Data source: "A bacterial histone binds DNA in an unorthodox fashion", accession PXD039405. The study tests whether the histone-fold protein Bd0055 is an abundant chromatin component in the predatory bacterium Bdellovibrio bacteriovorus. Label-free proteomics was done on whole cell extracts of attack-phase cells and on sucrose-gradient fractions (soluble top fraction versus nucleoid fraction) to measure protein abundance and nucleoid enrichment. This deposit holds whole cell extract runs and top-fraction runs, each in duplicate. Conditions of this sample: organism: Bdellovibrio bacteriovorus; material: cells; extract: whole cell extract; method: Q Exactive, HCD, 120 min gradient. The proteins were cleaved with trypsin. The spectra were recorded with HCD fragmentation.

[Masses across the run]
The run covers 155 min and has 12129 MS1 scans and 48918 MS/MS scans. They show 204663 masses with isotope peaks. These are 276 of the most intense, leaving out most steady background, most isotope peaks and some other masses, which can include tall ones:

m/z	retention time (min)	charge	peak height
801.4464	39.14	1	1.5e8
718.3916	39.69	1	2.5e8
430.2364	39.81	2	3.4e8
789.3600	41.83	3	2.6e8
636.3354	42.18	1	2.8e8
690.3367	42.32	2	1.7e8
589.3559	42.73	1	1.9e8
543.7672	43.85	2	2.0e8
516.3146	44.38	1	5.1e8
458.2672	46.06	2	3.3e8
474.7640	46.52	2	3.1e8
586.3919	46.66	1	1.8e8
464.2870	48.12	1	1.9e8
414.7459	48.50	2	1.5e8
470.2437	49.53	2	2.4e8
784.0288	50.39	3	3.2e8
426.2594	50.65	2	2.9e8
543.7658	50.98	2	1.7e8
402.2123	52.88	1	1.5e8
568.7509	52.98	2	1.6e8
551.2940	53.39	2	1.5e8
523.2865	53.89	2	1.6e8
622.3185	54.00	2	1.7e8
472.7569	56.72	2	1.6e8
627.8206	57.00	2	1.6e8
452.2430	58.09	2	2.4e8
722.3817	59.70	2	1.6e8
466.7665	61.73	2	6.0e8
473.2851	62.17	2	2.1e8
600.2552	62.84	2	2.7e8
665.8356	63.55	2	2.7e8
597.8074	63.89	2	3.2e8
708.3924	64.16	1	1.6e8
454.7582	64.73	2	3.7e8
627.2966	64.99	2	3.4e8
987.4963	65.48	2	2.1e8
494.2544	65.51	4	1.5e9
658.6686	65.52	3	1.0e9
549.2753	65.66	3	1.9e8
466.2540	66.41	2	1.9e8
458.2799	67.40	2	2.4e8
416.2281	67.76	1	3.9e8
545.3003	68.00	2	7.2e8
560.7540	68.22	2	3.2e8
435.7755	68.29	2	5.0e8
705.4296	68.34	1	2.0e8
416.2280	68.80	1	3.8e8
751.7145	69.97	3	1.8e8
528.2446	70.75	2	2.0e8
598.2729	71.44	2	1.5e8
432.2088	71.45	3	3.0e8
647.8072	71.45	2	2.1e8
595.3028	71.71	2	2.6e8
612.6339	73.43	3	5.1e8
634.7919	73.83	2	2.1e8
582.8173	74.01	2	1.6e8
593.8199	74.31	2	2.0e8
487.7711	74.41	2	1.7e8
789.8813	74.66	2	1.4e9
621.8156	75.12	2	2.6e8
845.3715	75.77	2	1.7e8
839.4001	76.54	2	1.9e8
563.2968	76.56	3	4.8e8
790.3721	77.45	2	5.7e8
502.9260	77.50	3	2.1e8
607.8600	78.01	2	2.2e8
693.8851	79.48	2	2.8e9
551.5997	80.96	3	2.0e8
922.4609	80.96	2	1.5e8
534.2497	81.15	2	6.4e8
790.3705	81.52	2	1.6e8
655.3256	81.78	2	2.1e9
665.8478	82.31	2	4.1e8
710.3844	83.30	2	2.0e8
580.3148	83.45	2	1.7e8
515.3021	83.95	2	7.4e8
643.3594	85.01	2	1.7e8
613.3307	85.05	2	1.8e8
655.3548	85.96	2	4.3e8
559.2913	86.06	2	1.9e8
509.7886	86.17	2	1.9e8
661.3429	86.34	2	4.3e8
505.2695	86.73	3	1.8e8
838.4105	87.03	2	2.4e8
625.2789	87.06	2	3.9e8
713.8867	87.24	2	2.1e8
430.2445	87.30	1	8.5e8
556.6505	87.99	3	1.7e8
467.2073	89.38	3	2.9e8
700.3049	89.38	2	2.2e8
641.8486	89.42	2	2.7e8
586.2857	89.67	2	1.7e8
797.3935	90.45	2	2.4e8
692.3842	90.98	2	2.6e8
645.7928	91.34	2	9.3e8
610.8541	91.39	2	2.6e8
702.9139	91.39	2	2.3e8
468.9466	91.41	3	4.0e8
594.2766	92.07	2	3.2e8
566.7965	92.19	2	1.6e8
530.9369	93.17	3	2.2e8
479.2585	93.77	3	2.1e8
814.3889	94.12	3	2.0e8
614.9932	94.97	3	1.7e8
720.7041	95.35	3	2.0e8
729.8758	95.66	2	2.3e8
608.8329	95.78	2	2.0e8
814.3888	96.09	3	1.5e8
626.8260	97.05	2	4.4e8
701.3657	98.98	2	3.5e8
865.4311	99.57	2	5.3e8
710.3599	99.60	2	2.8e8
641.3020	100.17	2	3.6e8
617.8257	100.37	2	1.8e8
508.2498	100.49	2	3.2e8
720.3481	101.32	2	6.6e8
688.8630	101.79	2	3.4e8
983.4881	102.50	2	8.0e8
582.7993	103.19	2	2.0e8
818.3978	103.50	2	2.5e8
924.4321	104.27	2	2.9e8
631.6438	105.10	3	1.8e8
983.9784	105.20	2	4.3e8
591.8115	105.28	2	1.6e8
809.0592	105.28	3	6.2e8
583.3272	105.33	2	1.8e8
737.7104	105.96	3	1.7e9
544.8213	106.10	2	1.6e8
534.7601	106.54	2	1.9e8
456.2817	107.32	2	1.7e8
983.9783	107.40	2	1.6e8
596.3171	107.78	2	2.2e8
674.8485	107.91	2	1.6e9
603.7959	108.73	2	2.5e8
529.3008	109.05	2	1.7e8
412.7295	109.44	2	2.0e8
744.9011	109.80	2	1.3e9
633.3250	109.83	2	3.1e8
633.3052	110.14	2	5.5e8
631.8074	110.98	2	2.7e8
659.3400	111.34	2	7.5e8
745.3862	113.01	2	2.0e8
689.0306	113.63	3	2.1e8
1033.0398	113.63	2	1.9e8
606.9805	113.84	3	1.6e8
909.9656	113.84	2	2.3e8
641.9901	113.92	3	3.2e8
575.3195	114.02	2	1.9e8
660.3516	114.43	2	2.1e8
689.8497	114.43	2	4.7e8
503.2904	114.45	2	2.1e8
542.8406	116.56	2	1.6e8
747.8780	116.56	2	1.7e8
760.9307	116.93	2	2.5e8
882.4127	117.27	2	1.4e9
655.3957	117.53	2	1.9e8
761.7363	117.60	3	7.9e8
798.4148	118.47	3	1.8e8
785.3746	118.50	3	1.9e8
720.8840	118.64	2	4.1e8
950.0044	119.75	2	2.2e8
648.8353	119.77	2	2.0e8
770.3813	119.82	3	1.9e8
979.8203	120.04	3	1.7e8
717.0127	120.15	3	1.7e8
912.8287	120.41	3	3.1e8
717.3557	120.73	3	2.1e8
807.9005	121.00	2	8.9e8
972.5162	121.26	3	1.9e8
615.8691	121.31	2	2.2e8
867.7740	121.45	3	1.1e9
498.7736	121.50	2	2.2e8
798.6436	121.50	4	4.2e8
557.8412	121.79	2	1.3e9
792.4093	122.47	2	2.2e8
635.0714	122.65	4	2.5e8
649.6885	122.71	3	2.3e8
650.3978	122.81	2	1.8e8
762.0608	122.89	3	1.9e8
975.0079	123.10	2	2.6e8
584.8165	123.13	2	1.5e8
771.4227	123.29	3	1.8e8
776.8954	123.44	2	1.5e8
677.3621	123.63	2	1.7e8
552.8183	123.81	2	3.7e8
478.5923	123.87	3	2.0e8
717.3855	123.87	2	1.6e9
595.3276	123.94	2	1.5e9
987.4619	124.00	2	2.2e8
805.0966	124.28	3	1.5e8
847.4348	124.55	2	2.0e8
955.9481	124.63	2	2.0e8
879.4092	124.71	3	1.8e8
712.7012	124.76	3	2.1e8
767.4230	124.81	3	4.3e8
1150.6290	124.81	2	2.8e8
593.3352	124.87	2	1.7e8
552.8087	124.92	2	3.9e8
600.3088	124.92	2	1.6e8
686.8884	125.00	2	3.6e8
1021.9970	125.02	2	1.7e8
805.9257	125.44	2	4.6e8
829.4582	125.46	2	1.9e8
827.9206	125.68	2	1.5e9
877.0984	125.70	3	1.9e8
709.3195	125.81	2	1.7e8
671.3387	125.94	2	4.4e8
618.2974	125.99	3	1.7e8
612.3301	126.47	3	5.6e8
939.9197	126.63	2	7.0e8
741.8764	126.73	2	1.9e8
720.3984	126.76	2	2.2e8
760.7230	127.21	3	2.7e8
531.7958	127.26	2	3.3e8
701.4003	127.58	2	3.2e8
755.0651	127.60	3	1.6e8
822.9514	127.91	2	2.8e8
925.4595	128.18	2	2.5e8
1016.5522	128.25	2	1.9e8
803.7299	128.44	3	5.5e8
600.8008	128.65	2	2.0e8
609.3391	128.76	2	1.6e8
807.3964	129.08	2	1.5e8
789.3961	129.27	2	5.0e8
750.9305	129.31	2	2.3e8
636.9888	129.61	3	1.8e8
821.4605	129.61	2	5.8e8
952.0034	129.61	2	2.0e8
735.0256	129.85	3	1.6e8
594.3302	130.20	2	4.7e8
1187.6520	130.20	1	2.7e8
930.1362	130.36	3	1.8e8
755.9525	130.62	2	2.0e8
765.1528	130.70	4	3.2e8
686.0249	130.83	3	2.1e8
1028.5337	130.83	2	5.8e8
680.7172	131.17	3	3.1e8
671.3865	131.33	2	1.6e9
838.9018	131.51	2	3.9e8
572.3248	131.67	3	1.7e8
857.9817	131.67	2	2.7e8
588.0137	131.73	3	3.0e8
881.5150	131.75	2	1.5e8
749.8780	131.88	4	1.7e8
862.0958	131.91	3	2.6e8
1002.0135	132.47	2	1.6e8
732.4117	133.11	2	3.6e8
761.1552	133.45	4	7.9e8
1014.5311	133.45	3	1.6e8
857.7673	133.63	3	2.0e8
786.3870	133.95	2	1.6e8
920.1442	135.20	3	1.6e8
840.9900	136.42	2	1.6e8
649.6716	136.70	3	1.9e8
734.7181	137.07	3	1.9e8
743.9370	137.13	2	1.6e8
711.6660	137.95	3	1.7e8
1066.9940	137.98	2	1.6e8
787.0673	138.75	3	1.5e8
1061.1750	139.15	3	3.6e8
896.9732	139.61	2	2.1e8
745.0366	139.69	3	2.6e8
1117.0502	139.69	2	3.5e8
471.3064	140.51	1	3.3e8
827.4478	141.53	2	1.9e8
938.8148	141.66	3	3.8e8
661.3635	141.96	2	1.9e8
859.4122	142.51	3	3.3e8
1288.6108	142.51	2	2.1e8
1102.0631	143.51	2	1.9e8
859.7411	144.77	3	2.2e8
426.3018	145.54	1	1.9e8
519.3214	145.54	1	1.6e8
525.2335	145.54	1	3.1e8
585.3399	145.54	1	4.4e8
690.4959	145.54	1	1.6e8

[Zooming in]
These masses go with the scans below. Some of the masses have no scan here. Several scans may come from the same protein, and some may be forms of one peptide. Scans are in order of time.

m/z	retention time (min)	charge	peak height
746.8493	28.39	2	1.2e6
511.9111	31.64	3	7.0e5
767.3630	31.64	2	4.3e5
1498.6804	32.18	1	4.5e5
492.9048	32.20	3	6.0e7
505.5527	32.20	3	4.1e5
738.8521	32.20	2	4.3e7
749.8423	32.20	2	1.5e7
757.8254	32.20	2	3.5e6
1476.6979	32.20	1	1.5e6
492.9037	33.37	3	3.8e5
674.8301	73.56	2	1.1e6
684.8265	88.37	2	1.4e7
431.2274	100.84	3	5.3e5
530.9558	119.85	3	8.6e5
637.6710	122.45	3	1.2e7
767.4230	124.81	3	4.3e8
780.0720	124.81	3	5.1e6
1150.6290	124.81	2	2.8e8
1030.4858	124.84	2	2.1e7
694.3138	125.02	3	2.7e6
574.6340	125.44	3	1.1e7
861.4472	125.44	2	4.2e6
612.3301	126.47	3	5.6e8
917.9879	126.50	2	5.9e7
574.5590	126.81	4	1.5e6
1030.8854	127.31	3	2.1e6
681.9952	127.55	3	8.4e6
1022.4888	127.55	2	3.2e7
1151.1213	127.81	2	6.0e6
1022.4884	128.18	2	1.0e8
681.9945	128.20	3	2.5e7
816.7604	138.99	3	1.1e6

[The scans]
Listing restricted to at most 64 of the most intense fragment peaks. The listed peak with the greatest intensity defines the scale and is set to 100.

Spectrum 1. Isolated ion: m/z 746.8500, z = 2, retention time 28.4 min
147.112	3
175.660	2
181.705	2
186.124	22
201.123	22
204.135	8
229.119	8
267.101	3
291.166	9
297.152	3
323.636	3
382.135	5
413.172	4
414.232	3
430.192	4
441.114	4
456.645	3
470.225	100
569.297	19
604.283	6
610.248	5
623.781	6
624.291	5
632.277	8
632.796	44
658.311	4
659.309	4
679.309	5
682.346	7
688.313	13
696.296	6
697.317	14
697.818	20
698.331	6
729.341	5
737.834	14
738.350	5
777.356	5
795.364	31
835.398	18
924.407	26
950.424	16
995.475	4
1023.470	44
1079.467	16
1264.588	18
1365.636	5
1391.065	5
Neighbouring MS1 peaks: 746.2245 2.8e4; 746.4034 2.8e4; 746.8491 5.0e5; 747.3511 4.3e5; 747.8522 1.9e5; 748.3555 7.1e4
Assigned peaks: none made
Proposed peptide: no confident match

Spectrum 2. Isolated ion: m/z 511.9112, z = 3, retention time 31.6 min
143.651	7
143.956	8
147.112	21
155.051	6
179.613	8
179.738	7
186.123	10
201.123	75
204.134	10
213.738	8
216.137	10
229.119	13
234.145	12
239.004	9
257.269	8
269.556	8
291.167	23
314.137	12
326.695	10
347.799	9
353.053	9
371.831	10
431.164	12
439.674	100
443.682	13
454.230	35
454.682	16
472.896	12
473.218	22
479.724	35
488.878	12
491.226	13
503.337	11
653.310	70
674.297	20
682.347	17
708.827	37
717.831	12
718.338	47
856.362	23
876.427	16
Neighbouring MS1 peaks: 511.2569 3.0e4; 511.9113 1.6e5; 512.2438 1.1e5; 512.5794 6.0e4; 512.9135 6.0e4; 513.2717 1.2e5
Assigned peaks:
mz,ion
147.112,y1
204.134,y2
291.167,y3
454.230,y4
682.347,y6
876.427,y7
653.310,y11++
717.831,y12++
229.119,b2
491.226,b8++
186.123,y2-H2O
708.827,y12-H2O++
201.123,a2
Proposed peptide: VEGKEDH[+57.0215]EVYSGK - low / VEGK[+57.0215]EDHEVYSGK - very low
From: Copper-containing nitrite reductase (Bd2608, Q6MK08), if the peptide is right

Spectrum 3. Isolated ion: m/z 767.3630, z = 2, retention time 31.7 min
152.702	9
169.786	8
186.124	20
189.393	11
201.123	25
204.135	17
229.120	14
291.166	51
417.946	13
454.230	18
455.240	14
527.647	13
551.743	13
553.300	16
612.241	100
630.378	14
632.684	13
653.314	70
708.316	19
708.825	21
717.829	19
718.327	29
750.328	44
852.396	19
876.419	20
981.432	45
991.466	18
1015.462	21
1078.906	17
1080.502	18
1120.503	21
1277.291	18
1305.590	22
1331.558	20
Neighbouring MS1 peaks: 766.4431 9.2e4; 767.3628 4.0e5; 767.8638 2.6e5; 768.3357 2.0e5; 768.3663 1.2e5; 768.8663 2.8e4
Assigned peaks:
mz,ion
204.135,y2
291.166,y3
454.230,y4
553.300,y5
876.419,y7
991.466,y8
1120.503,y9
1305.590,y11
653.314,y11++
717.829,y12++
229.120,b2
852.396,b7
981.432,b8
1080.502,b9
186.124,y2-H2O
551.743,y9-H2O++
708.825,y12-H2O++
201.123,a2
718.327,y12++ M+1
Proposed peptide: VEGKEDH[+57.0215]EVYSGK - medium / VEGKEDHE[+57.0215]VYSGK - very low
From: Copper-containing nitrite reductase (Bd2608, Q6MK08), if the peptide is right

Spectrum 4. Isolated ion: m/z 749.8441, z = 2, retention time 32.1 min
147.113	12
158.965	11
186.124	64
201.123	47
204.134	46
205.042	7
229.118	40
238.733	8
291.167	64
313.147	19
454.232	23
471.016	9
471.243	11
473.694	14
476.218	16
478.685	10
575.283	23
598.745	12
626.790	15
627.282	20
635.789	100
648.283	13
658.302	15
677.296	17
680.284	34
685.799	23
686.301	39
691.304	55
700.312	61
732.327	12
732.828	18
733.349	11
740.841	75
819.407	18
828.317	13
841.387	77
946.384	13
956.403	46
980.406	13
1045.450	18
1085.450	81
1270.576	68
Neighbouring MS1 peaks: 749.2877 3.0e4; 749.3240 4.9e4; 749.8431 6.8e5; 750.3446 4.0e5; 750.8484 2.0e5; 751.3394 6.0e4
Assigned peaks:
mz,ion
147.113,y1
204.134,y2
291.167,y3
454.232,y4
819.407,y7
956.403,y8
1085.450,y9
1270.576,y11
635.789,y11++
700.312,y12++
229.118,b2
680.284,b6
946.384,b8
473.694,b8++
1045.450,b9
648.283,b11++
186.124,y2-H2O
626.790,y11-H2O++
627.282,y11-NH3++
691.304,y12-H2O++
201.123,a2
740.841,p-H2O++
Proposed peptide: VEGKEDHEVYSGK plus a sodium ion in place of a proton (+21.982 Da), site not determined - fairly high
From: Copper-containing nitrite reductase (Bd2608, Q6MK08)

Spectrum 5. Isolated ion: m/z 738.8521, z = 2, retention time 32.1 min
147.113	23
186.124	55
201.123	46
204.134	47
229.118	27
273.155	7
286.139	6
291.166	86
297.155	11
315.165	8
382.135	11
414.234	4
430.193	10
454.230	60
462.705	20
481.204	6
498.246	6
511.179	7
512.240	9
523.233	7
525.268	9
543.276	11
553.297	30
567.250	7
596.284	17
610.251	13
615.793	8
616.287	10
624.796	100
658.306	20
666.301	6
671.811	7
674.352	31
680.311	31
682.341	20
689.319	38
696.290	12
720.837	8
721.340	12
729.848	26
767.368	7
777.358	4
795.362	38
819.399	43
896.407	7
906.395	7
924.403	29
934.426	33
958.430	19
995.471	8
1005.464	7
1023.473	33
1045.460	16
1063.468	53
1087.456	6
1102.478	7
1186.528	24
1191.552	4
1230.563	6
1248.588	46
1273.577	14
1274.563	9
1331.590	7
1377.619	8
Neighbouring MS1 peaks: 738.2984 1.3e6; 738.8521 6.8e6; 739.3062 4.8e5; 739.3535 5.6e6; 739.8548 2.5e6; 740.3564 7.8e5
Against scan 4, the neutral mass is about 21.98 Da lighter. The peaks in common include scan 4's b2, y1, y2, y3, y4 and y7. Shifted by that mass, divided by the ion's charge: scan 4's b6 to 658.306, b8 to 924.403, b8++ to 462.705, b9 to 1023.473, y8 to 934.426.
Assigned peaks:
mz,ion
147.113,y1
204.134,y2
291.166,y3
454.230,y4
553.297,y5
682.341,y6
819.399,y7
934.426,y8
1063.468,y9
596.284,y10++
1248.588,y11
624.796,y11++
1377.619,y12
689.319,y12++
229.118,b2
286.139,b3
414.234,b4
543.276,b5
658.306,b6
795.362,b7
924.403,b8
462.705,b8++
1023.473,b9
512.240,b9++
1186.528,b10
1273.577,b11
186.124,y2-H2O
273.155,y3-H2O
1045.460,y9-H2O
523.233,y9-H2O++
1230.563,y11-H2O
615.793,y11-H2O++
616.287,y11-NH3++
680.311,y12-H2O++
525.268,b5-H2O
777.358,b7-H2O
906.395,b8-H2O
1005.464,b9-H2O
201.123,a2
767.368,a7
896.407,a8
729.848,p-H2O++
297.155,int EGK-H2O
315.165,int EGK
382.135,int EDH
430.193,int GKED
481.204,int DHEV
511.179,int EDHE
Proposed peptide: VEGKEDHEVYSGK - high
From: Copper-containing nitrite reductase (Bd2608, Q6MK08)

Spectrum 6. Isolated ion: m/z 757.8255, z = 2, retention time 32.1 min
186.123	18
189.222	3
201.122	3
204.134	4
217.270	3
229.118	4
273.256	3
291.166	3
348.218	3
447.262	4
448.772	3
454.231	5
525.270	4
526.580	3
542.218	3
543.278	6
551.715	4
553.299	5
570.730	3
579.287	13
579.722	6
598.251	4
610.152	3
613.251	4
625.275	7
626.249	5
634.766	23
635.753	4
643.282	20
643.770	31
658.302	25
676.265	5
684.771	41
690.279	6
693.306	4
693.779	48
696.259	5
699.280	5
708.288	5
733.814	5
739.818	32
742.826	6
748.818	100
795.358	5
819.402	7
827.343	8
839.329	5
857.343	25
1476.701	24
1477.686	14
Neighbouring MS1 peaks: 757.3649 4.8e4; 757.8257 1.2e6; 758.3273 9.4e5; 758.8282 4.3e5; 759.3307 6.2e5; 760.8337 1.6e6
Against scan 5, the neutral mass is about 37.95 Da heavier. Shared peaks include scan 5's b2, b5, b6, b7, y2, y3, y4 and y5. Moved by the same mass, divided by the ion's charge: that scan's y7 to 857.343, y11++ to 643.770, y12++ to 708.288.
Assigned peaks:
mz,ion
204.134,y2
291.166,y3
454.231,y4
553.299,y5
857.343,y7
643.770,y11++
708.288,y12++
229.118,b2
543.278,b5
658.302,b6
795.358,b7
684.771,b12++
186.123,y2-H2O
839.329,y7-H2O
634.766,y11-H2O++
699.280,y12-H2O++
525.270,b5-H2O
676.265,b12-NH3++
201.122,a2
748.818,p-H2O++
Proposed peptide: VEGKEDHEVYSGK + a calcium ion in place of two protons (+37.947 Da) (site open) - fairly high
From: Copper-containing nitrite reductase (Bd2608, Q6MK08)

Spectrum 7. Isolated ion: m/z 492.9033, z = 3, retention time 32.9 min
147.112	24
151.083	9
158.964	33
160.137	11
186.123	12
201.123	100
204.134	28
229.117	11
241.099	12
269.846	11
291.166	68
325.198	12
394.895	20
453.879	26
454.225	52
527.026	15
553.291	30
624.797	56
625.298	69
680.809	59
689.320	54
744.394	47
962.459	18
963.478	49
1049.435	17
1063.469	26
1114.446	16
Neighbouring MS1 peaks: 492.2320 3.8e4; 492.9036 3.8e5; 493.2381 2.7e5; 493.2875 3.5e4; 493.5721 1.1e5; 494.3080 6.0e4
The same neutral mass as scan 5, in a different charge state. The peaks in common include scan 5's y1, y2, y3, y4, y5, y9, y11++ and y12++.
Assigned peaks:
mz,ion
147.112,y1
204.134,y2
291.166,y3
454.225,y4
553.291,y5
1063.469,y9
624.797,y11++
689.320,y12++
229.117,b2
186.123,y2-H2O
680.809,y12-NH3++
201.123,a2
625.298,y11++ M+1
Proposed peptide: VEGKEDHEVYSGK - high
From: Copper-containing nitrite reductase (Bd2608, Q6MK08)

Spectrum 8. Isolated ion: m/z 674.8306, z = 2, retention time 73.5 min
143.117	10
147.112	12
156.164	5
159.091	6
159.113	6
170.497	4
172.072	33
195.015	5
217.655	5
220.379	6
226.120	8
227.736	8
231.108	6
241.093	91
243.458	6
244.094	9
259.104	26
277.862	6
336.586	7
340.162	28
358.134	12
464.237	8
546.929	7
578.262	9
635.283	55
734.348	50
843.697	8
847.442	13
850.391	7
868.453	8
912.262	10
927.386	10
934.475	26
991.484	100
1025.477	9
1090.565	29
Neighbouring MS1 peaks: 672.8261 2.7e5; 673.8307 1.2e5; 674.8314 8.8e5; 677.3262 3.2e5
Assigned peaks:
mz,ion
147.112,y1
578.262,y5
635.283,y6
734.348,y7
847.442,y8
934.475,y9
991.484,y10
1090.565,y11
172.072,b2
259.104,b3
241.093,b3-H2O
340.162,b4-H2O
231.108,a3
358.134,int GDNA
Proposed peptide: NGSVGSLVGDNAMK - high
From: Copper-containing nitrite reductase (Bd2608, Q6MK08)

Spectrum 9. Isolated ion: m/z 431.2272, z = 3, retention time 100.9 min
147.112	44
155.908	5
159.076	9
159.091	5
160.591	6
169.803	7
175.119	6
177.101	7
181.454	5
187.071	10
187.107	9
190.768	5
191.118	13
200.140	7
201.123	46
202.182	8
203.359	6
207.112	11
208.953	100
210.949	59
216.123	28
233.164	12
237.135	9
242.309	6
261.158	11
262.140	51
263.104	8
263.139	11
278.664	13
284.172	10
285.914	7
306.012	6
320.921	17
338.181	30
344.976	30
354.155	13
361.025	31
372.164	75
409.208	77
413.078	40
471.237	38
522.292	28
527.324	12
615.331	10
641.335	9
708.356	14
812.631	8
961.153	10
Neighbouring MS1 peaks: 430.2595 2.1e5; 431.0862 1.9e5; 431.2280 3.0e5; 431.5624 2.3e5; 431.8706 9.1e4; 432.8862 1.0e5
Assigned peaks:
mz,ion
147.112,y1
262.140,y2
409.208,y3
522.292,y4
708.356,y6
372.164,b3
471.237,b4
641.335,b6
354.155,b3-H2O
207.112,a2
Proposed peptide: SFHVIGEIFDK - high
From: Copper-containing nitrite reductase (Bd2608, Q6MK08)

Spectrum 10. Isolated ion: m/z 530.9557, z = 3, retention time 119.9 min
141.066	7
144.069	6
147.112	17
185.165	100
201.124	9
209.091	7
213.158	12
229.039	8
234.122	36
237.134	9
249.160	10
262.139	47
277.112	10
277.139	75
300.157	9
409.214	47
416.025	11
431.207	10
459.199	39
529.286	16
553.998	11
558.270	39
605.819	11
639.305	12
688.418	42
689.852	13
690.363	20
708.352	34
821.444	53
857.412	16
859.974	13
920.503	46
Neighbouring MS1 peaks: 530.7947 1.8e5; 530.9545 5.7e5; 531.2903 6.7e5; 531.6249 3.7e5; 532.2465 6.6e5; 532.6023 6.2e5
Against scan 9, this peptide measures about 299.19 Da heavier. Recurring here: that scan's y1, y2, y3 and y6.
Assigned peaks:
mz,ion
147.112,y1
262.139,y2
409.214,y3
708.352,y6
821.444,y7
920.503,y8
529.286,y9++
689.852,y12++
213.158,b2
185.165,a2
237.134,int HV
300.157,int IGE
459.199,int SSFH
Proposed peptide: LVSSFHVIGEIFDK - high
From: Copper-containing nitrite reductase (Bd2608, Q6MK08)

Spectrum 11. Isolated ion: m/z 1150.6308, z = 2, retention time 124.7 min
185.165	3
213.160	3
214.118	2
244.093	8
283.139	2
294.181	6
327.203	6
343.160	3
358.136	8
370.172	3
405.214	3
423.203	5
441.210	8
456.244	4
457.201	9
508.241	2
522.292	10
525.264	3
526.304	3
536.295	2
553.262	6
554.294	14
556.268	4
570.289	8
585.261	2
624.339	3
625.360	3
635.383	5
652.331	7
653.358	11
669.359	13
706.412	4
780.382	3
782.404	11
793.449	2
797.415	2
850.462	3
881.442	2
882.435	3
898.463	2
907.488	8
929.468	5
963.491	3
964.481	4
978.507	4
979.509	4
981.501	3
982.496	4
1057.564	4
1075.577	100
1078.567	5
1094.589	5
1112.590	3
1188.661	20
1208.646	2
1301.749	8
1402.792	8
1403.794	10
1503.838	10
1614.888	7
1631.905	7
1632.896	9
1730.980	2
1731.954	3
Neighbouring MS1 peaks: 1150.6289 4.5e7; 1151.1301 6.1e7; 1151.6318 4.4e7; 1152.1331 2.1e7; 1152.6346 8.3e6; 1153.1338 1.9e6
Assigned peaks:
mz,ion
294.181,y2
522.292,y4
706.412,y6
793.449,y7
850.462,y8
907.488,y9
1075.577,y11
1188.661,y12
1301.749,y13
1402.792,y14
1503.838,y15
1631.905,y16
1730.980,y17
213.160,b2
327.203,b3
456.244,b4
570.289,b5
669.359,b6
797.415,b7
898.463,b8
1112.590,b10
405.214,y3-H2O
1057.564,y11-H2O
553.262,b5-NH3
652.331,b6-NH3
780.382,b7-NH3
881.442,b8-NH3
981.501,b9-H2O
1094.589,b10-H2O
1208.646,b11-NH3
185.165,a2
214.118,int VN
244.093,int NE
283.139,int PAGG
343.160,int VNE
358.136,int NEN
370.172,int PAGGS
441.210,int PAGGSA
457.201,int VNEN
1403.794,y14 M+1
1632.896,y16 M+1
Proposed peptide: LVNENVQTTLIPAGGSAIVEFK - high
From: Copper-containing nitrite reductase (Bd2608, Q6MK08)

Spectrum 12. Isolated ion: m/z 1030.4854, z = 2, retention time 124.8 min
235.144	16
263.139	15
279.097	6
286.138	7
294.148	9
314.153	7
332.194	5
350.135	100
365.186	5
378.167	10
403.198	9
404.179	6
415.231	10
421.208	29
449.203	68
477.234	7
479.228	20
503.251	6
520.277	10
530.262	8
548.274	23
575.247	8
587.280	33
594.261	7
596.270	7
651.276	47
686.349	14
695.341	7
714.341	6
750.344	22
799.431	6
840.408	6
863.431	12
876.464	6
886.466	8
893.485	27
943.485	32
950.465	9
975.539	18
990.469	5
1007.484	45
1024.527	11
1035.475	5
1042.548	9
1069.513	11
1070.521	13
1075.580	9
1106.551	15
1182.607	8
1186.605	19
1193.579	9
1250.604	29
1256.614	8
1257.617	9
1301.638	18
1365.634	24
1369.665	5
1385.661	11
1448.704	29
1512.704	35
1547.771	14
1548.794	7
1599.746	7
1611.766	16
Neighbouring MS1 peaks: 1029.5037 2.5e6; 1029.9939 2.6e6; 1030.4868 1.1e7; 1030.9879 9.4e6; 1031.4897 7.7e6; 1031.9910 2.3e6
Assigned peaks:
mz,ion
294.148,y2
365.186,y3
479.228,y4
594.261,y5
651.276,y6
750.344,y7
863.431,y8
950.465,y9
1007.484,y10
1106.551,y11
1193.579,y12
1250.604,y13
1365.634,y14
1512.704,y15
1611.766,y16
350.135,b3
449.203,b4
548.274,b5
695.341,b6
415.231,y4-CH4SO
587.280,y6-CH4SO
686.349,y7-CH4SO
799.431,y8-CH4SO
886.466,y9-CH4SO
943.485,y10-CH4SO
1042.548,y11-CH4SO
1186.605,y13-CH4SO
1301.638,y14-CH4SO
1547.771,y16-CH4SO
530.262,b5-H2O
1035.475,b10-H2O
1448.704,b15-H2O
421.208,a4
520.277,a5
235.144,int YV-CO
263.139,int YV
279.097,int DY
378.167,int DYV
477.234,int DYVV
Proposed peptide: ADYVVFN[+0.9840]GSVGSLVGDNAM[+15.9949]K - high
From: Copper-containing nitrite reductase (Bd2608, Q6MK08)

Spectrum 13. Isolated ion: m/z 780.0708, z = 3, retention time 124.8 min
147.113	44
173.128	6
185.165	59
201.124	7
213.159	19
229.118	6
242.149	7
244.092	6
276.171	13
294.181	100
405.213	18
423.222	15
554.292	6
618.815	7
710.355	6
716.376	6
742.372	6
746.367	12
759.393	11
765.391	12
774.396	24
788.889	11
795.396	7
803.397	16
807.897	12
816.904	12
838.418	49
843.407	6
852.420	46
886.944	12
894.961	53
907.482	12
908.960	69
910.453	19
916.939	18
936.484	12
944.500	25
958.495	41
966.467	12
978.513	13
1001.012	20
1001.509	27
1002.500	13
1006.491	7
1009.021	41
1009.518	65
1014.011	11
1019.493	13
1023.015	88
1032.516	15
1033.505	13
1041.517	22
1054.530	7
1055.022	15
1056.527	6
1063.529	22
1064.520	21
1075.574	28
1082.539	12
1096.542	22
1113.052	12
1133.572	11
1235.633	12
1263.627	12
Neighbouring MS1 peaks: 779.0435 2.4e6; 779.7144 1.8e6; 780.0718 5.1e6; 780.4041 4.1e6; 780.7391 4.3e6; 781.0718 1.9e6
Assigned peaks:
mz,ion
147.113,y1
294.181,y2
423.222,y3
907.482,y9
978.513,y10
1075.574,y11
1006.491,y19++
1063.529,y20++
1113.052,y21++
742.372,y21+++
213.159,b2
1263.627,b11
276.171,y2-H2O
405.213,y3-H2O
1054.530,y20-H2O++
1055.022,y20-NH3++
185.165,a2
1235.633,a11
774.396,p-NH3+++
Proposed peptide: LVNENVQTTLIPAGGSAIVEFK + a calcium ion in place of two protons (+37.947 Da) (site open) - low
From: Copper-containing nitrite reductase (Bd2608, Q6MK08), if the peptide is right

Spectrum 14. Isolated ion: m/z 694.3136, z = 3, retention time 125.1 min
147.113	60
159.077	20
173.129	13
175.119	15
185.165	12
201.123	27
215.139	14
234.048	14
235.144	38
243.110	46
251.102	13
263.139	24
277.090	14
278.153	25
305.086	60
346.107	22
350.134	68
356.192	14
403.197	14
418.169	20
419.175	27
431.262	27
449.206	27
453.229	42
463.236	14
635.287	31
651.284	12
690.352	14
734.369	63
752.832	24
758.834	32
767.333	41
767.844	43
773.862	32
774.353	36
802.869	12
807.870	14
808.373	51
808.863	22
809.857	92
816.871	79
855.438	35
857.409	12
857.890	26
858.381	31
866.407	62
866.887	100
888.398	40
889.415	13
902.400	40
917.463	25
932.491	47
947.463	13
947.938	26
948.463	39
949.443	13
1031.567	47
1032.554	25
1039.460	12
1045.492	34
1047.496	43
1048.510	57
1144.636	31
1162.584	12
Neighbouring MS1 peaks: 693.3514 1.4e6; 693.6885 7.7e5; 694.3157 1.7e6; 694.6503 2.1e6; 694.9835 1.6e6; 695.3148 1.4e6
Assigned peaks:
mz,ion
147.113,y1
278.153,y2
463.236,y4
767.333,y15++
816.871,y16++
947.938,y18++
350.134,b3
449.206,b4
866.407,b8
758.834,y15-NH3++
807.870,y16-H2O++
857.409,y17-H2O++
857.890,y17-NH3++
159.077,a2
Proposed peptide: ADYVVFNGSVGSLVGDNAMK and a calcium ion in place of two protons (+37.947 Da), position not fixed by the fragments - low
From: Copper-containing nitrite reductase (Bd2608, Q6MK08), if the peptide is right

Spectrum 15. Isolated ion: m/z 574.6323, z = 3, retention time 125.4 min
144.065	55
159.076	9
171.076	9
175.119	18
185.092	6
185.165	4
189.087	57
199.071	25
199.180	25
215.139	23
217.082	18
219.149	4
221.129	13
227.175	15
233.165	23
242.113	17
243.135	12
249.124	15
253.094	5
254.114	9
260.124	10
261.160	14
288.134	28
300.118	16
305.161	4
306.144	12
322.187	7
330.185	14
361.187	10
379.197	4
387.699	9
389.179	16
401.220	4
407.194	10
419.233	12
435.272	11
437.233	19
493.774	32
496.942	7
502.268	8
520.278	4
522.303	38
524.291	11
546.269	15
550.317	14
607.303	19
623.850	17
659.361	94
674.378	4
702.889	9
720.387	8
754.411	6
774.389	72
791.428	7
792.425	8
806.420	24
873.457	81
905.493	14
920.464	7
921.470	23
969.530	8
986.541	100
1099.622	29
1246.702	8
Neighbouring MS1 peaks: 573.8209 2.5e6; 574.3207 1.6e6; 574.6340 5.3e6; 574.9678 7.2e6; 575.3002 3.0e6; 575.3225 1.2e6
Assigned peaks:
mz,ion
175.119,y1
322.187,y2
435.272,y3
522.303,y4
659.361,y5
330.185,y5++
774.389,y6
387.699,y6++
873.457,y7
437.233,y7++
986.541,y8
493.774,y8++
1099.622,y9
550.317,y9++
1246.702,y10
623.850,y10++
674.378,y11++
702.889,y12++
217.082,b2
305.161,y2-NH3
199.071,b2-H2O
300.118,b3-H2O
189.087,a2
159.076,int TG
199.180,int IL-CO
221.129,int TF-CO
227.175,int IL
233.165,int FI-CO
242.113,int TTG-H2O
249.124,int TF
253.094,int DH
260.124,int TTG
261.160,int FI
288.134,int GTF-H2O
306.144,int GTF
407.194,int TGTF
Proposed peptide: DTTGTFILVDHSIFR - high
From: Copper-containing nitrite reductase (Bd2608, Q6MK08)

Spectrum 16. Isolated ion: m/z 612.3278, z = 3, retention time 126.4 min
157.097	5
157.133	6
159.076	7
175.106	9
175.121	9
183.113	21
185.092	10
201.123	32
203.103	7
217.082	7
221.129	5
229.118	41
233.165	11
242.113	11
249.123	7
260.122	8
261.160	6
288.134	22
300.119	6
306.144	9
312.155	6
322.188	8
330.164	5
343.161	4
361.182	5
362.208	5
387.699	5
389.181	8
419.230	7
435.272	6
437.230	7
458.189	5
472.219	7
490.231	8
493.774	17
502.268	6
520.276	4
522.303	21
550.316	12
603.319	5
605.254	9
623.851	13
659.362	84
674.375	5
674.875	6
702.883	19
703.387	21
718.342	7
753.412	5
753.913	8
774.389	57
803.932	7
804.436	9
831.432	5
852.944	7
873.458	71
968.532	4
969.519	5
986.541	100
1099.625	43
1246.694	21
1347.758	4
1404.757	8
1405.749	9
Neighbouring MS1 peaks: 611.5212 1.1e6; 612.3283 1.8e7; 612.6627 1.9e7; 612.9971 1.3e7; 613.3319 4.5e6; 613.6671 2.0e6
Relative to scan 15, this peptide measures about 113.09 Da heavier. Shared peaks include that scan's y8, y8++, y9, y9++, y10, y10++, y11++ and y12++. Moved by the same mass: that scan's b2 to 330.164 (b3 here).
Assigned peaks:
mz,ion
175.121,y1
322.188,y2
435.272,y3
522.303,y4
659.362,y5
774.389,y6
387.699,y6++
873.458,y7
437.230,y7++
986.541,y8
493.774,y8++
1099.625,y9
550.316,y9++
1246.694,y10
623.851,y10++
674.375,y11++
1404.757,y12
702.883,y12++
753.412,y13++
803.932,y14++
229.118,b2
330.164,b3
968.532,y8-H2O
969.519,y8-NH3
312.155,b3-H2O
718.342,b7-H2O
831.432,b8-H2O
201.123,a2
159.076,int TG
175.106,int TT-CO
185.092,int TT-H2O
203.103,int TT
217.082,int DT
221.129,int TF-CO
233.165,int FI-CO
242.113,int TTG-H2O
249.123,int TF
260.122,int TTG
261.160,int FI
288.134,int GTF-H2O
306.144,int GTF
362.208,int TFI
419.230,int GTFI
674.875,y11++ M+1
703.387,y12++ M+1
753.913,y13++ M+1
804.436,y14++ M+1
1405.749,y12 M+1
Proposed peptide: LDTTGTFILVDHSIFR - high
From: Copper-containing nitrite reductase (Bd2608, Q6MK08)

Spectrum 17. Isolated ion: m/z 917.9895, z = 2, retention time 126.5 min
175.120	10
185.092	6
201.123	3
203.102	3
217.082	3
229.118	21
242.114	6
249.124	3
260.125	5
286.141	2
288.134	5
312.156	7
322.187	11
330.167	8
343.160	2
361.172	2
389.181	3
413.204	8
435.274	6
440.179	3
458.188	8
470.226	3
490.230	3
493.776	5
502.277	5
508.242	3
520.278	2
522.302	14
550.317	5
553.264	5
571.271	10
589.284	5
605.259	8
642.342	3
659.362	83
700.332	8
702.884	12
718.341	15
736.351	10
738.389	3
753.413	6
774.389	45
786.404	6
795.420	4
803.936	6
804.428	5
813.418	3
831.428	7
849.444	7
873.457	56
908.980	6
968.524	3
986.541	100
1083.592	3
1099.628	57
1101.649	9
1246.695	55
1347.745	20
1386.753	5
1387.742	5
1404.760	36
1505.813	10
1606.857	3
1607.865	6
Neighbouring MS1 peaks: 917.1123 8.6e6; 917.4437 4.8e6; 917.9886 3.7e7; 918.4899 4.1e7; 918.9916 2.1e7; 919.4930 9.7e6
Same neutral mass as scan 16, at another charge and at about the same time. Recurring here: scan 16's y8++, y9, y9++, y10, y12, y12++, y13++ and y14++.
Assigned peaks:
mz,ion
175.120,y1
322.187,y2
435.274,y3
522.302,y4
659.362,y5
774.389,y6
873.457,y7
986.541,y8
493.776,y8++
1099.628,y9
550.317,y9++
1246.695,y10
1347.745,y11
1404.760,y12
702.884,y12++
1505.813,y13
753.413,y13++
1606.857,y14
803.936,y14++
229.118,b2
330.167,b3
589.284,b6
736.351,b7
849.444,b8
642.342,y5-NH3
968.524,y8-H2O
1386.753,y12-H2O
1387.742,y12-NH3
795.420,y14-NH3++
312.156,b3-H2O
413.204,b4-H2O
470.226,b5-H2O
571.271,b6-H2O
718.341,b7-H2O
831.428,b8-H2O
201.123,a2
908.980,p-H2O++
185.092,int TT-H2O
203.102,int TT
217.082,int DT
242.114,int TTG-H2O
249.124,int TF
260.125,int TTG
361.172,int TTGT
Proposed peptide: LDTTGTFILVDHSIFR - high
From: Copper-containing nitrite reductase (Bd2608, Q6MK08)

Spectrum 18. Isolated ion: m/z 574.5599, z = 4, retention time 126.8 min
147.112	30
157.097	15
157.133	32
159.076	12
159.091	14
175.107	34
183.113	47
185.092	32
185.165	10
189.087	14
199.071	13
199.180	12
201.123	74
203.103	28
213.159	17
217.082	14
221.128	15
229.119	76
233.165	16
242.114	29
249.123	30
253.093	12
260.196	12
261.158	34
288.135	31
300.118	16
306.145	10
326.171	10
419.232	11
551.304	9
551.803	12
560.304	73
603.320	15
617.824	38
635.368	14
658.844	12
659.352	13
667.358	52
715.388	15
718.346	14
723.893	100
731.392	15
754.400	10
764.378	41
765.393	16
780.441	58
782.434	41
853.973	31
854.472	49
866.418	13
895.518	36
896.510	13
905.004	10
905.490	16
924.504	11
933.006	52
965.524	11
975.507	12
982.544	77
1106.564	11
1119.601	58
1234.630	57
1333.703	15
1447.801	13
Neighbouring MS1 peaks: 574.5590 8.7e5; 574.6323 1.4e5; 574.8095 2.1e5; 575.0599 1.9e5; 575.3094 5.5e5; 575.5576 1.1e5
Against scan 17, the neutral mass is about 460.25 Da heavier. The peaks in common include scan 17's b2. Shifted by that mass: scan 17's y1 to 635.368 (y5 here), y2 to 782.434 (y6 here), y3 to 895.518 (y7 here), y4 to 982.544 (y8 here), y5 to 1119.601 (y9 here).
Assigned peaks:
mz,ion
147.112,y1
261.158,y2
635.368,y5
782.434,y6
895.518,y7
982.544,y8
1119.601,y9
560.304,y9++
1234.630,y10
617.824,y10++
1333.703,y11
667.358,y11++
723.893,y12++
780.441,y13++
853.973,y14++
933.006,y16++
229.119,b2
765.393,y6-NH3
965.524,y8-NH3
551.304,y9-H2O++
551.803,y9-NH3++
658.844,y11-NH3++
715.388,y12-NH3++
924.504,y16-NH3++
718.346,b7-H2O
201.123,a2
159.076,int TG
175.107,int TT-CO
185.092,int TT-H2O
185.165,int LV-CO
189.087,int DT-CO
199.071,int DT-H2O
203.103,int TT
213.159,int LV
217.082,int DT
221.128,int TF-CO
249.123,int TF
253.093,int DH
288.135,int GTF-H2O
306.145,int GTF
419.232,int GTFI
854.472,y14++ M+1
Proposed peptide: LDTTGTFILVDHSIFRAFNK - high
From: Copper-containing nitrite reductase (Bd2608, Q6MK08)

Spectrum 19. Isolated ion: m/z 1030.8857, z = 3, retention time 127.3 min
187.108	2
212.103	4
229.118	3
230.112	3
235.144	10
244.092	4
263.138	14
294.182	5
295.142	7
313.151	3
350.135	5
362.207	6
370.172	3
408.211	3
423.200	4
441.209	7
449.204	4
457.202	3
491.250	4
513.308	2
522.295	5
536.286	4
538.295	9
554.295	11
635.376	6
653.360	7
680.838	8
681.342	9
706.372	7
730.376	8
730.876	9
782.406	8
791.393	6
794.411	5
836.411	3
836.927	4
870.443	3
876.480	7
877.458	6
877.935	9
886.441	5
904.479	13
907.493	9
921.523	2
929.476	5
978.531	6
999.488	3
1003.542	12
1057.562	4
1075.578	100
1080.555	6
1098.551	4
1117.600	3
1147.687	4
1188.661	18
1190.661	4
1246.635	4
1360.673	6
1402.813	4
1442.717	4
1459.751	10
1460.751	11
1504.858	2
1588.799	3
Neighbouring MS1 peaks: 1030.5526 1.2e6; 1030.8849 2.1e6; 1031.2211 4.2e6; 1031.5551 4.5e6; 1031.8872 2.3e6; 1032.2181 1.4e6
Against scan 11, the neutral mass is about 790.39 Da heavier. Shared peaks include scan 11's y2, y4, y9, y11, y12 and y14. Moved by the same mass: that scan's b2 to 1003.542 (b9 here), b3 to 1117.600 (b10 here), b4 to 1246.635 (b11 here), b5 to 1360.673 (b12 here), b6 to 1459.751 (b13 here).
Assigned peaks:
mz,ion
294.182,y2
522.295,y4
635.376,y5
907.493,y9
978.531,y10
1075.578,y11
538.295,y11++
1188.661,y12
1402.813,y14
263.138,b2
362.207,b3
491.250,b4
791.393,b7
904.479,b8
1003.542,b9
1117.600,b10
1246.635,b11
1360.673,b12
680.838,b12++
1459.751,b13
730.376,b13++
794.411,b14++
1057.562,y11-H2O
1442.717,b13-NH3
836.411,b15-NH3++
886.441,b16-H2O++
235.144,a2
876.480,a8
212.103,int QT-H2O
229.118,int VE
230.112,int QT
244.092,int NE
370.172,int PAGGS
441.209,int PAGGSA
449.204,int YVEG
457.202,int VNEN
681.342,b12++ M+1
730.876,b13++ M+1
1460.751,b13 M+1
Proposed peptide: VYVEGGK[+58.0055]LVNENVQTTLIPAGGSAIVEFK - medium
From: Copper-containing nitrite reductase (Bd2608, Q6MK08), if the peptide is right

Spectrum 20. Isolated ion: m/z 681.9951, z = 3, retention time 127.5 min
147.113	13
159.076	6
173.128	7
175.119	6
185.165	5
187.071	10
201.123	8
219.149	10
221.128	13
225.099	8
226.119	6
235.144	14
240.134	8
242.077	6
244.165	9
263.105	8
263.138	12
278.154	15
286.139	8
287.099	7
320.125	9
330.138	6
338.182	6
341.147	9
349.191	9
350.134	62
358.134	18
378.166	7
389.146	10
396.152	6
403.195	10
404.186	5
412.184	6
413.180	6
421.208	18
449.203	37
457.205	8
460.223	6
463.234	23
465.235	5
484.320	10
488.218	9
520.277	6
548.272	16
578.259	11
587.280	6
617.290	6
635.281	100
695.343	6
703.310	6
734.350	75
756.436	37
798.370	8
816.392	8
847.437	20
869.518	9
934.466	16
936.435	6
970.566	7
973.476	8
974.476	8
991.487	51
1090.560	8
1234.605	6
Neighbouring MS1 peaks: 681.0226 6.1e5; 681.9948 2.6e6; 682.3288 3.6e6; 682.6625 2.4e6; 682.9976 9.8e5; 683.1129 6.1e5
Compared with scan 12, the neutral mass is about 15.99 Da lighter. The peaks in common include scan 12's b3, b4, b5 and b6. Moved by the same mass: scan 12's y2 to 278.154, y3 to 349.191, y4 to 463.234, y5 to 578.259, y6 to 635.281.
Assigned peaks:
mz,ion
147.113,y1
278.154,y2
349.191,y3
463.234,y4
578.259,y5
635.281,y6
734.350,y7
847.437,y8
934.466,y9
991.487,y10
1090.560,y11
1234.605,y13
187.071,b2
350.134,b3
449.203,b4
548.272,b5
695.343,b6
973.476,y10-H2O
159.076,a2
421.208,a4
520.277,a5
173.128,int SL-CO
201.123,int SL
235.144,int YV-CO
263.105,int FN[+0.9840]
263.138,int YV
287.099,int GDN
320.125,int FN[+0.9840]G
358.134,int GDNA
378.166,int DYV
974.476,y10-H2O M+1
Proposed peptide: ADYVVFN[+0.9840]GSVGSLVGDNAMK - fairly high
From: Copper-containing nitrite reductase (Bd2608, Q6MK08)

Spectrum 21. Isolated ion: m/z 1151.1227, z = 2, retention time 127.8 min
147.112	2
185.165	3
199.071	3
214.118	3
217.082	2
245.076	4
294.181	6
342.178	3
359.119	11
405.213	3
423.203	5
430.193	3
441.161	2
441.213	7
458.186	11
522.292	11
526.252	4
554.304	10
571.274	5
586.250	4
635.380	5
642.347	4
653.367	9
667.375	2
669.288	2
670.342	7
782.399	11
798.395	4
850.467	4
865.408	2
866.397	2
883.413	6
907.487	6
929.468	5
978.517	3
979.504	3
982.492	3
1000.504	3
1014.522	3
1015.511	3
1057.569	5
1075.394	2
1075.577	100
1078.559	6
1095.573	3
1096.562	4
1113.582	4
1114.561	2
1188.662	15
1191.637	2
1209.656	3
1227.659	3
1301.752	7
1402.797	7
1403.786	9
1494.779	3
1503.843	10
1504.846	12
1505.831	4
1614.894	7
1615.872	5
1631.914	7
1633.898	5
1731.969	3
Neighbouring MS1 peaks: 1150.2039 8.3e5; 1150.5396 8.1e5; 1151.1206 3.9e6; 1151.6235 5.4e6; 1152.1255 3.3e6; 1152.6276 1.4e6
Compared with scan 11, this peptide measures about 0.98 Da heavier. Recurring here: scan 11's y8, y9, y11, y12, y13, y14, y15 and y16. Shifted by that mass: scan 11's b5 to 571.274, b6 to 670.342, b7 to 798.395, b10 to 1113.582.
Assigned peaks:
mz,ion
147.112,y1
294.181,y2
522.292,y4
635.380,y5
850.467,y8
907.487,y9
978.517,y10
1075.577,y11
1188.662,y12
1301.752,y13
1402.797,y14
1503.843,y15
1631.914,y16
571.274,b5
670.342,b6
798.395,b7
1000.504,b9
1113.582,b10
405.213,y3-H2O
1057.569,y11-H2O
1614.894,y16-NH3
979.504,y19-NH3++
982.492,b9-H2O
1095.573,b10-H2O
1096.562,b10-NH3
185.165,a2
642.347,a6
214.118,int VN
217.082,int EN[+0.9840]-CO
245.076,int EN[+0.9840]
359.119,int NEN[+0.9840]
441.213,int PAGGSA
458.186,int VNEN[+0.9840]
1504.846,y15 M+1
Proposed peptide: LVNEN[+0.9840]VQTTLIPAGGSAIVEFK - low / LVN[+0.9840]ENVQTTLIPAGGSAIVEFK - low
From: Copper-containing nitrite reductase (Bd2608, Q6MK08)

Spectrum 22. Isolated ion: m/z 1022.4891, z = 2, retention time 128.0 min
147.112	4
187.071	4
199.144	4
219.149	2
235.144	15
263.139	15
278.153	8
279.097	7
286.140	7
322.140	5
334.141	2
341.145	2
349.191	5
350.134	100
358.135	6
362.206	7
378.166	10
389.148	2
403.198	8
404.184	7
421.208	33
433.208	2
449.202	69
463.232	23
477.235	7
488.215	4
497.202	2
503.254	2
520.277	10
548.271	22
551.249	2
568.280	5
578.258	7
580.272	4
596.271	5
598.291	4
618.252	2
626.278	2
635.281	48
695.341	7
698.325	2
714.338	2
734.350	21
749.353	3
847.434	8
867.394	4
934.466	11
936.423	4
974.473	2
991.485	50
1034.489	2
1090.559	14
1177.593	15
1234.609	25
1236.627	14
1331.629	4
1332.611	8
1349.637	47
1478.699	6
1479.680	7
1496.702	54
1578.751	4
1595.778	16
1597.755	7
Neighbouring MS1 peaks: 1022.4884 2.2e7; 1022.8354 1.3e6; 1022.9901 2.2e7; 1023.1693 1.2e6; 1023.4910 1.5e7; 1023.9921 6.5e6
The same neutral mass as scan 20, at another charge. Shared peaks include scan 20's y5, y6, y7, y8, y9, y10, y11 and y13.
Assigned peaks:
mz,ion
147.112,y1
278.153,y2
349.191,y3
463.232,y4
578.258,y5
635.281,y6
734.350,y7
847.434,y8
934.466,y9
991.485,y10
1090.559,y11
1177.593,y12
1234.609,y13
1349.637,y14
1496.702,y15
1595.778,y16
187.071,b2
350.134,b3
449.202,b4
548.271,b5
695.341,b6
867.394,b8
618.252,y6-NH3
1331.629,y14-H2O
1332.611,y14-NH3
1478.699,y15-H2O
1479.680,y15-NH3
1578.751,y16-NH3
322.140,a3
421.208,a4
520.277,a5
199.144,int VV
235.144,int YV-CO
263.139,int YV
279.097,int DY
358.135,int GDNA
362.206,int YVV
378.166,int DYV
477.235,int DYVV
Proposed peptide: ADYVVFN[+0.9840]GSVGSLVGDNAMK - high
From: Copper-containing nitrite reductase (Bd2608, Q6MK08)

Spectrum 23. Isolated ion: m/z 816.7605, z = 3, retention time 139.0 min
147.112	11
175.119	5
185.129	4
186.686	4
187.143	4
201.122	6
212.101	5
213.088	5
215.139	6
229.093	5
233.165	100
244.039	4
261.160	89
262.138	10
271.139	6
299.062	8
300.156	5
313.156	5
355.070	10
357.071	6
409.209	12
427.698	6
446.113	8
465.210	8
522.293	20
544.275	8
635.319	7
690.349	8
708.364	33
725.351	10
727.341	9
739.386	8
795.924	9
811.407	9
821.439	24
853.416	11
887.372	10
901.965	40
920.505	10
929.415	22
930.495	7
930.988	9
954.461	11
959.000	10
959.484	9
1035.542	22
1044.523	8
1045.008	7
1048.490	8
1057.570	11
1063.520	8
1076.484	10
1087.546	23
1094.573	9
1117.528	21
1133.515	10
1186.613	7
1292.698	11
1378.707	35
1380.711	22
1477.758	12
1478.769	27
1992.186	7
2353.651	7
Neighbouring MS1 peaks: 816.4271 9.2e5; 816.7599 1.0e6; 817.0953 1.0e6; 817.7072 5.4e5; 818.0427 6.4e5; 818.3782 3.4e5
Assigned peaks:
mz,ion
147.112,y1
262.138,y2
409.209,y3
522.293,y4
708.364,y6
821.439,y7
920.505,y8
1057.570,y9
1378.707,y12
1477.758,y13
739.386,y13++
795.924,y14++
901.965,y16++
930.495,y17++
959.000,y18++
1044.523,y20++
261.160,b2
690.349,y6-H2O
1186.613,y10-H2O
725.351,b8-NH3
233.165,a2
212.101,int GGP
213.088,int PN[+0.9840]
229.093,int GNG
271.139,int VGN
300.156,int IGE
1478.769,y13 M+1
Proposed peptide: LFVGNGGPN[+0.9840]LVSSFHVIGEIFDK picked at isotope +1 - fairly high
From: Copper-containing nitrite reductase (Bd2608, Q6MK08)

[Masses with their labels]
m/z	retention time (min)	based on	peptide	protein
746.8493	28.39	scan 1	unlabelled	-
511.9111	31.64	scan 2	VEGKEDH[+57.0215]EVYSGK (uncertain)	Copper-containing nitrite reductase (Q6MK08), if the peptide is right
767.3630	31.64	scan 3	VEGKEDH[+57.0215]EVYSGK (uncertain)	Copper-containing nitrite reductase (Q6MK08), if the peptide is right
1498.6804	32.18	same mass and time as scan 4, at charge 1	VEGKEDHEVYSGK plus a sodium ion in place of a proton (+21.982 Da), site not determined	Copper-containing nitrite reductase (Q6MK08)
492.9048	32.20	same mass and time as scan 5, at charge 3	VEGKEDHEVYSGK	Copper-containing nitrite reductase (Q6MK08)
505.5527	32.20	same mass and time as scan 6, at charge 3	VEGKEDHEVYSGK + a calcium ion in place of two protons (+37.947 Da) (site open)	Copper-containing nitrite reductase (Q6MK08)
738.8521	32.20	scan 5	VEGKEDHEVYSGK	Copper-containing nitrite reductase (Q6MK08)
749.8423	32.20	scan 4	VEGKEDHEVYSGK and a sodium ion in place of a proton (+21.982 Da), position not fixed by the fragments	Copper-containing nitrite reductase (Q6MK08)
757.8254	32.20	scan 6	VEGKEDHEVYSGK with a calcium ion in place of two protons (+37.947 Da) (unlocalised)	Copper-containing nitrite reductase (Q6MK08)
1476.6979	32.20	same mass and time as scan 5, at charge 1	VEGKEDHEVYSGK	Copper-containing nitrite reductase (Q6MK08)
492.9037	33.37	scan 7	VEGKEDHEVYSGK	Copper-containing nitrite reductase (Q6MK08)
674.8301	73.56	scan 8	NGSVGSLVGDNAMK	Copper-containing nitrite reductase (Q6MK08)
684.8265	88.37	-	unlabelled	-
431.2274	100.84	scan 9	SFHVIGEIFDK	Copper-containing nitrite reductase (Q6MK08)
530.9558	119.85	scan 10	LVSSFHVIGEIFDK	Copper-containing nitrite reductase (Q6MK08)
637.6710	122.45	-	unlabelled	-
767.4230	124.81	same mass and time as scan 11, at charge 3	LVNENVQTTLIPAGGSAIVEFK	Copper-containing nitrite reductase (Q6MK08)
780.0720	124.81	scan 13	LVNENVQTTLIPAGGSAIVEFK with a calcium ion in place of two protons (+37.947 Da); the site is not settled (only a guess)	Copper-containing nitrite reductase (Q6MK08), if the peptide is right
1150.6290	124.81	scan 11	LVNENVQTTLIPAGGSAIVEFK	Copper-containing nitrite reductase (Q6MK08)
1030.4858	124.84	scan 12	ADYVVFN[+0.9840]GSVGSLVGDNAM[+15.9949]K	Copper-containing nitrite reductase (Q6MK08)
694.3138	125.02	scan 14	ADYVVFNGSVGSLVGDNAMK + a calcium ion in place of two protons (+37.947 Da) (site open) (only a guess)	Copper-containing nitrite reductase (Q6MK08), if the peptide is right
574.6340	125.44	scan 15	DTTGTFILVDHSIFR	Copper-containing nitrite reductase (Q6MK08)
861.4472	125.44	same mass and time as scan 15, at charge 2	DTTGTFILVDHSIFR	Copper-containing nitrite reductase (Q6MK08)
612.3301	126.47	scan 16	LDTTGTFILVDHSIFR	Copper-containing nitrite reductase (Q6MK08)
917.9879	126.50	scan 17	LDTTGTFILVDHSIFR	Copper-containing nitrite reductase (Q6MK08)
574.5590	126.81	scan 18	LDTTGTFILVDHSIFRAFNK	Copper-containing nitrite reductase (Q6MK08)
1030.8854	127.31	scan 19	VYVEGGK[+58.0055]LVNENVQTTLIPAGGSAIVEFK (uncertain)	Copper-containing nitrite reductase (Q6MK08), if the peptide is right
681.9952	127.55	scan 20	ADYVVFN[+0.9840]GSVGSLVGDNAMK	Copper-containing nitrite reductase (Q6MK08)
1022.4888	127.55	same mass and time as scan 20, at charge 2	ADYVVFN[+0.9840]GSVGSLVGDNAMK	Copper-containing nitrite reductase (Q6MK08)
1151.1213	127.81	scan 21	LVNEN[+0.9840]VQTTLIPAGGSAIVEFK (site uncertain)	Copper-containing nitrite reductase (Q6MK08)
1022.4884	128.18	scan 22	ADYVVFN[+0.9840]GSVGSLVGDNAMK	Copper-containing nitrite reductase (Q6MK08)
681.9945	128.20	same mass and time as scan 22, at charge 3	ADYVVFN[+0.9840]GSVGSLVGDNAMK	Copper-containing nitrite reductase (Q6MK08)
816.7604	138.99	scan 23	LFVGNGGPN[+0.9840]LVSSFHVIGEIFDK picked at isotope +1	Copper-containing nitrite reductase (Q6MK08)

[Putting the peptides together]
- Scans 4, 5, 6, 7, 8, 9, 10, 11, 12, 15, 16, 17, 18, 20, 21, 22 and 23: 10 peptides of Copper-containing nitrite reductase (Bd2608, Q6MK08). These scans cover residues 213-232, 241-263, 271-312 and 320-332 of its 471 residues. Scans 2, 3, 13, 14 and 19 may belong here too.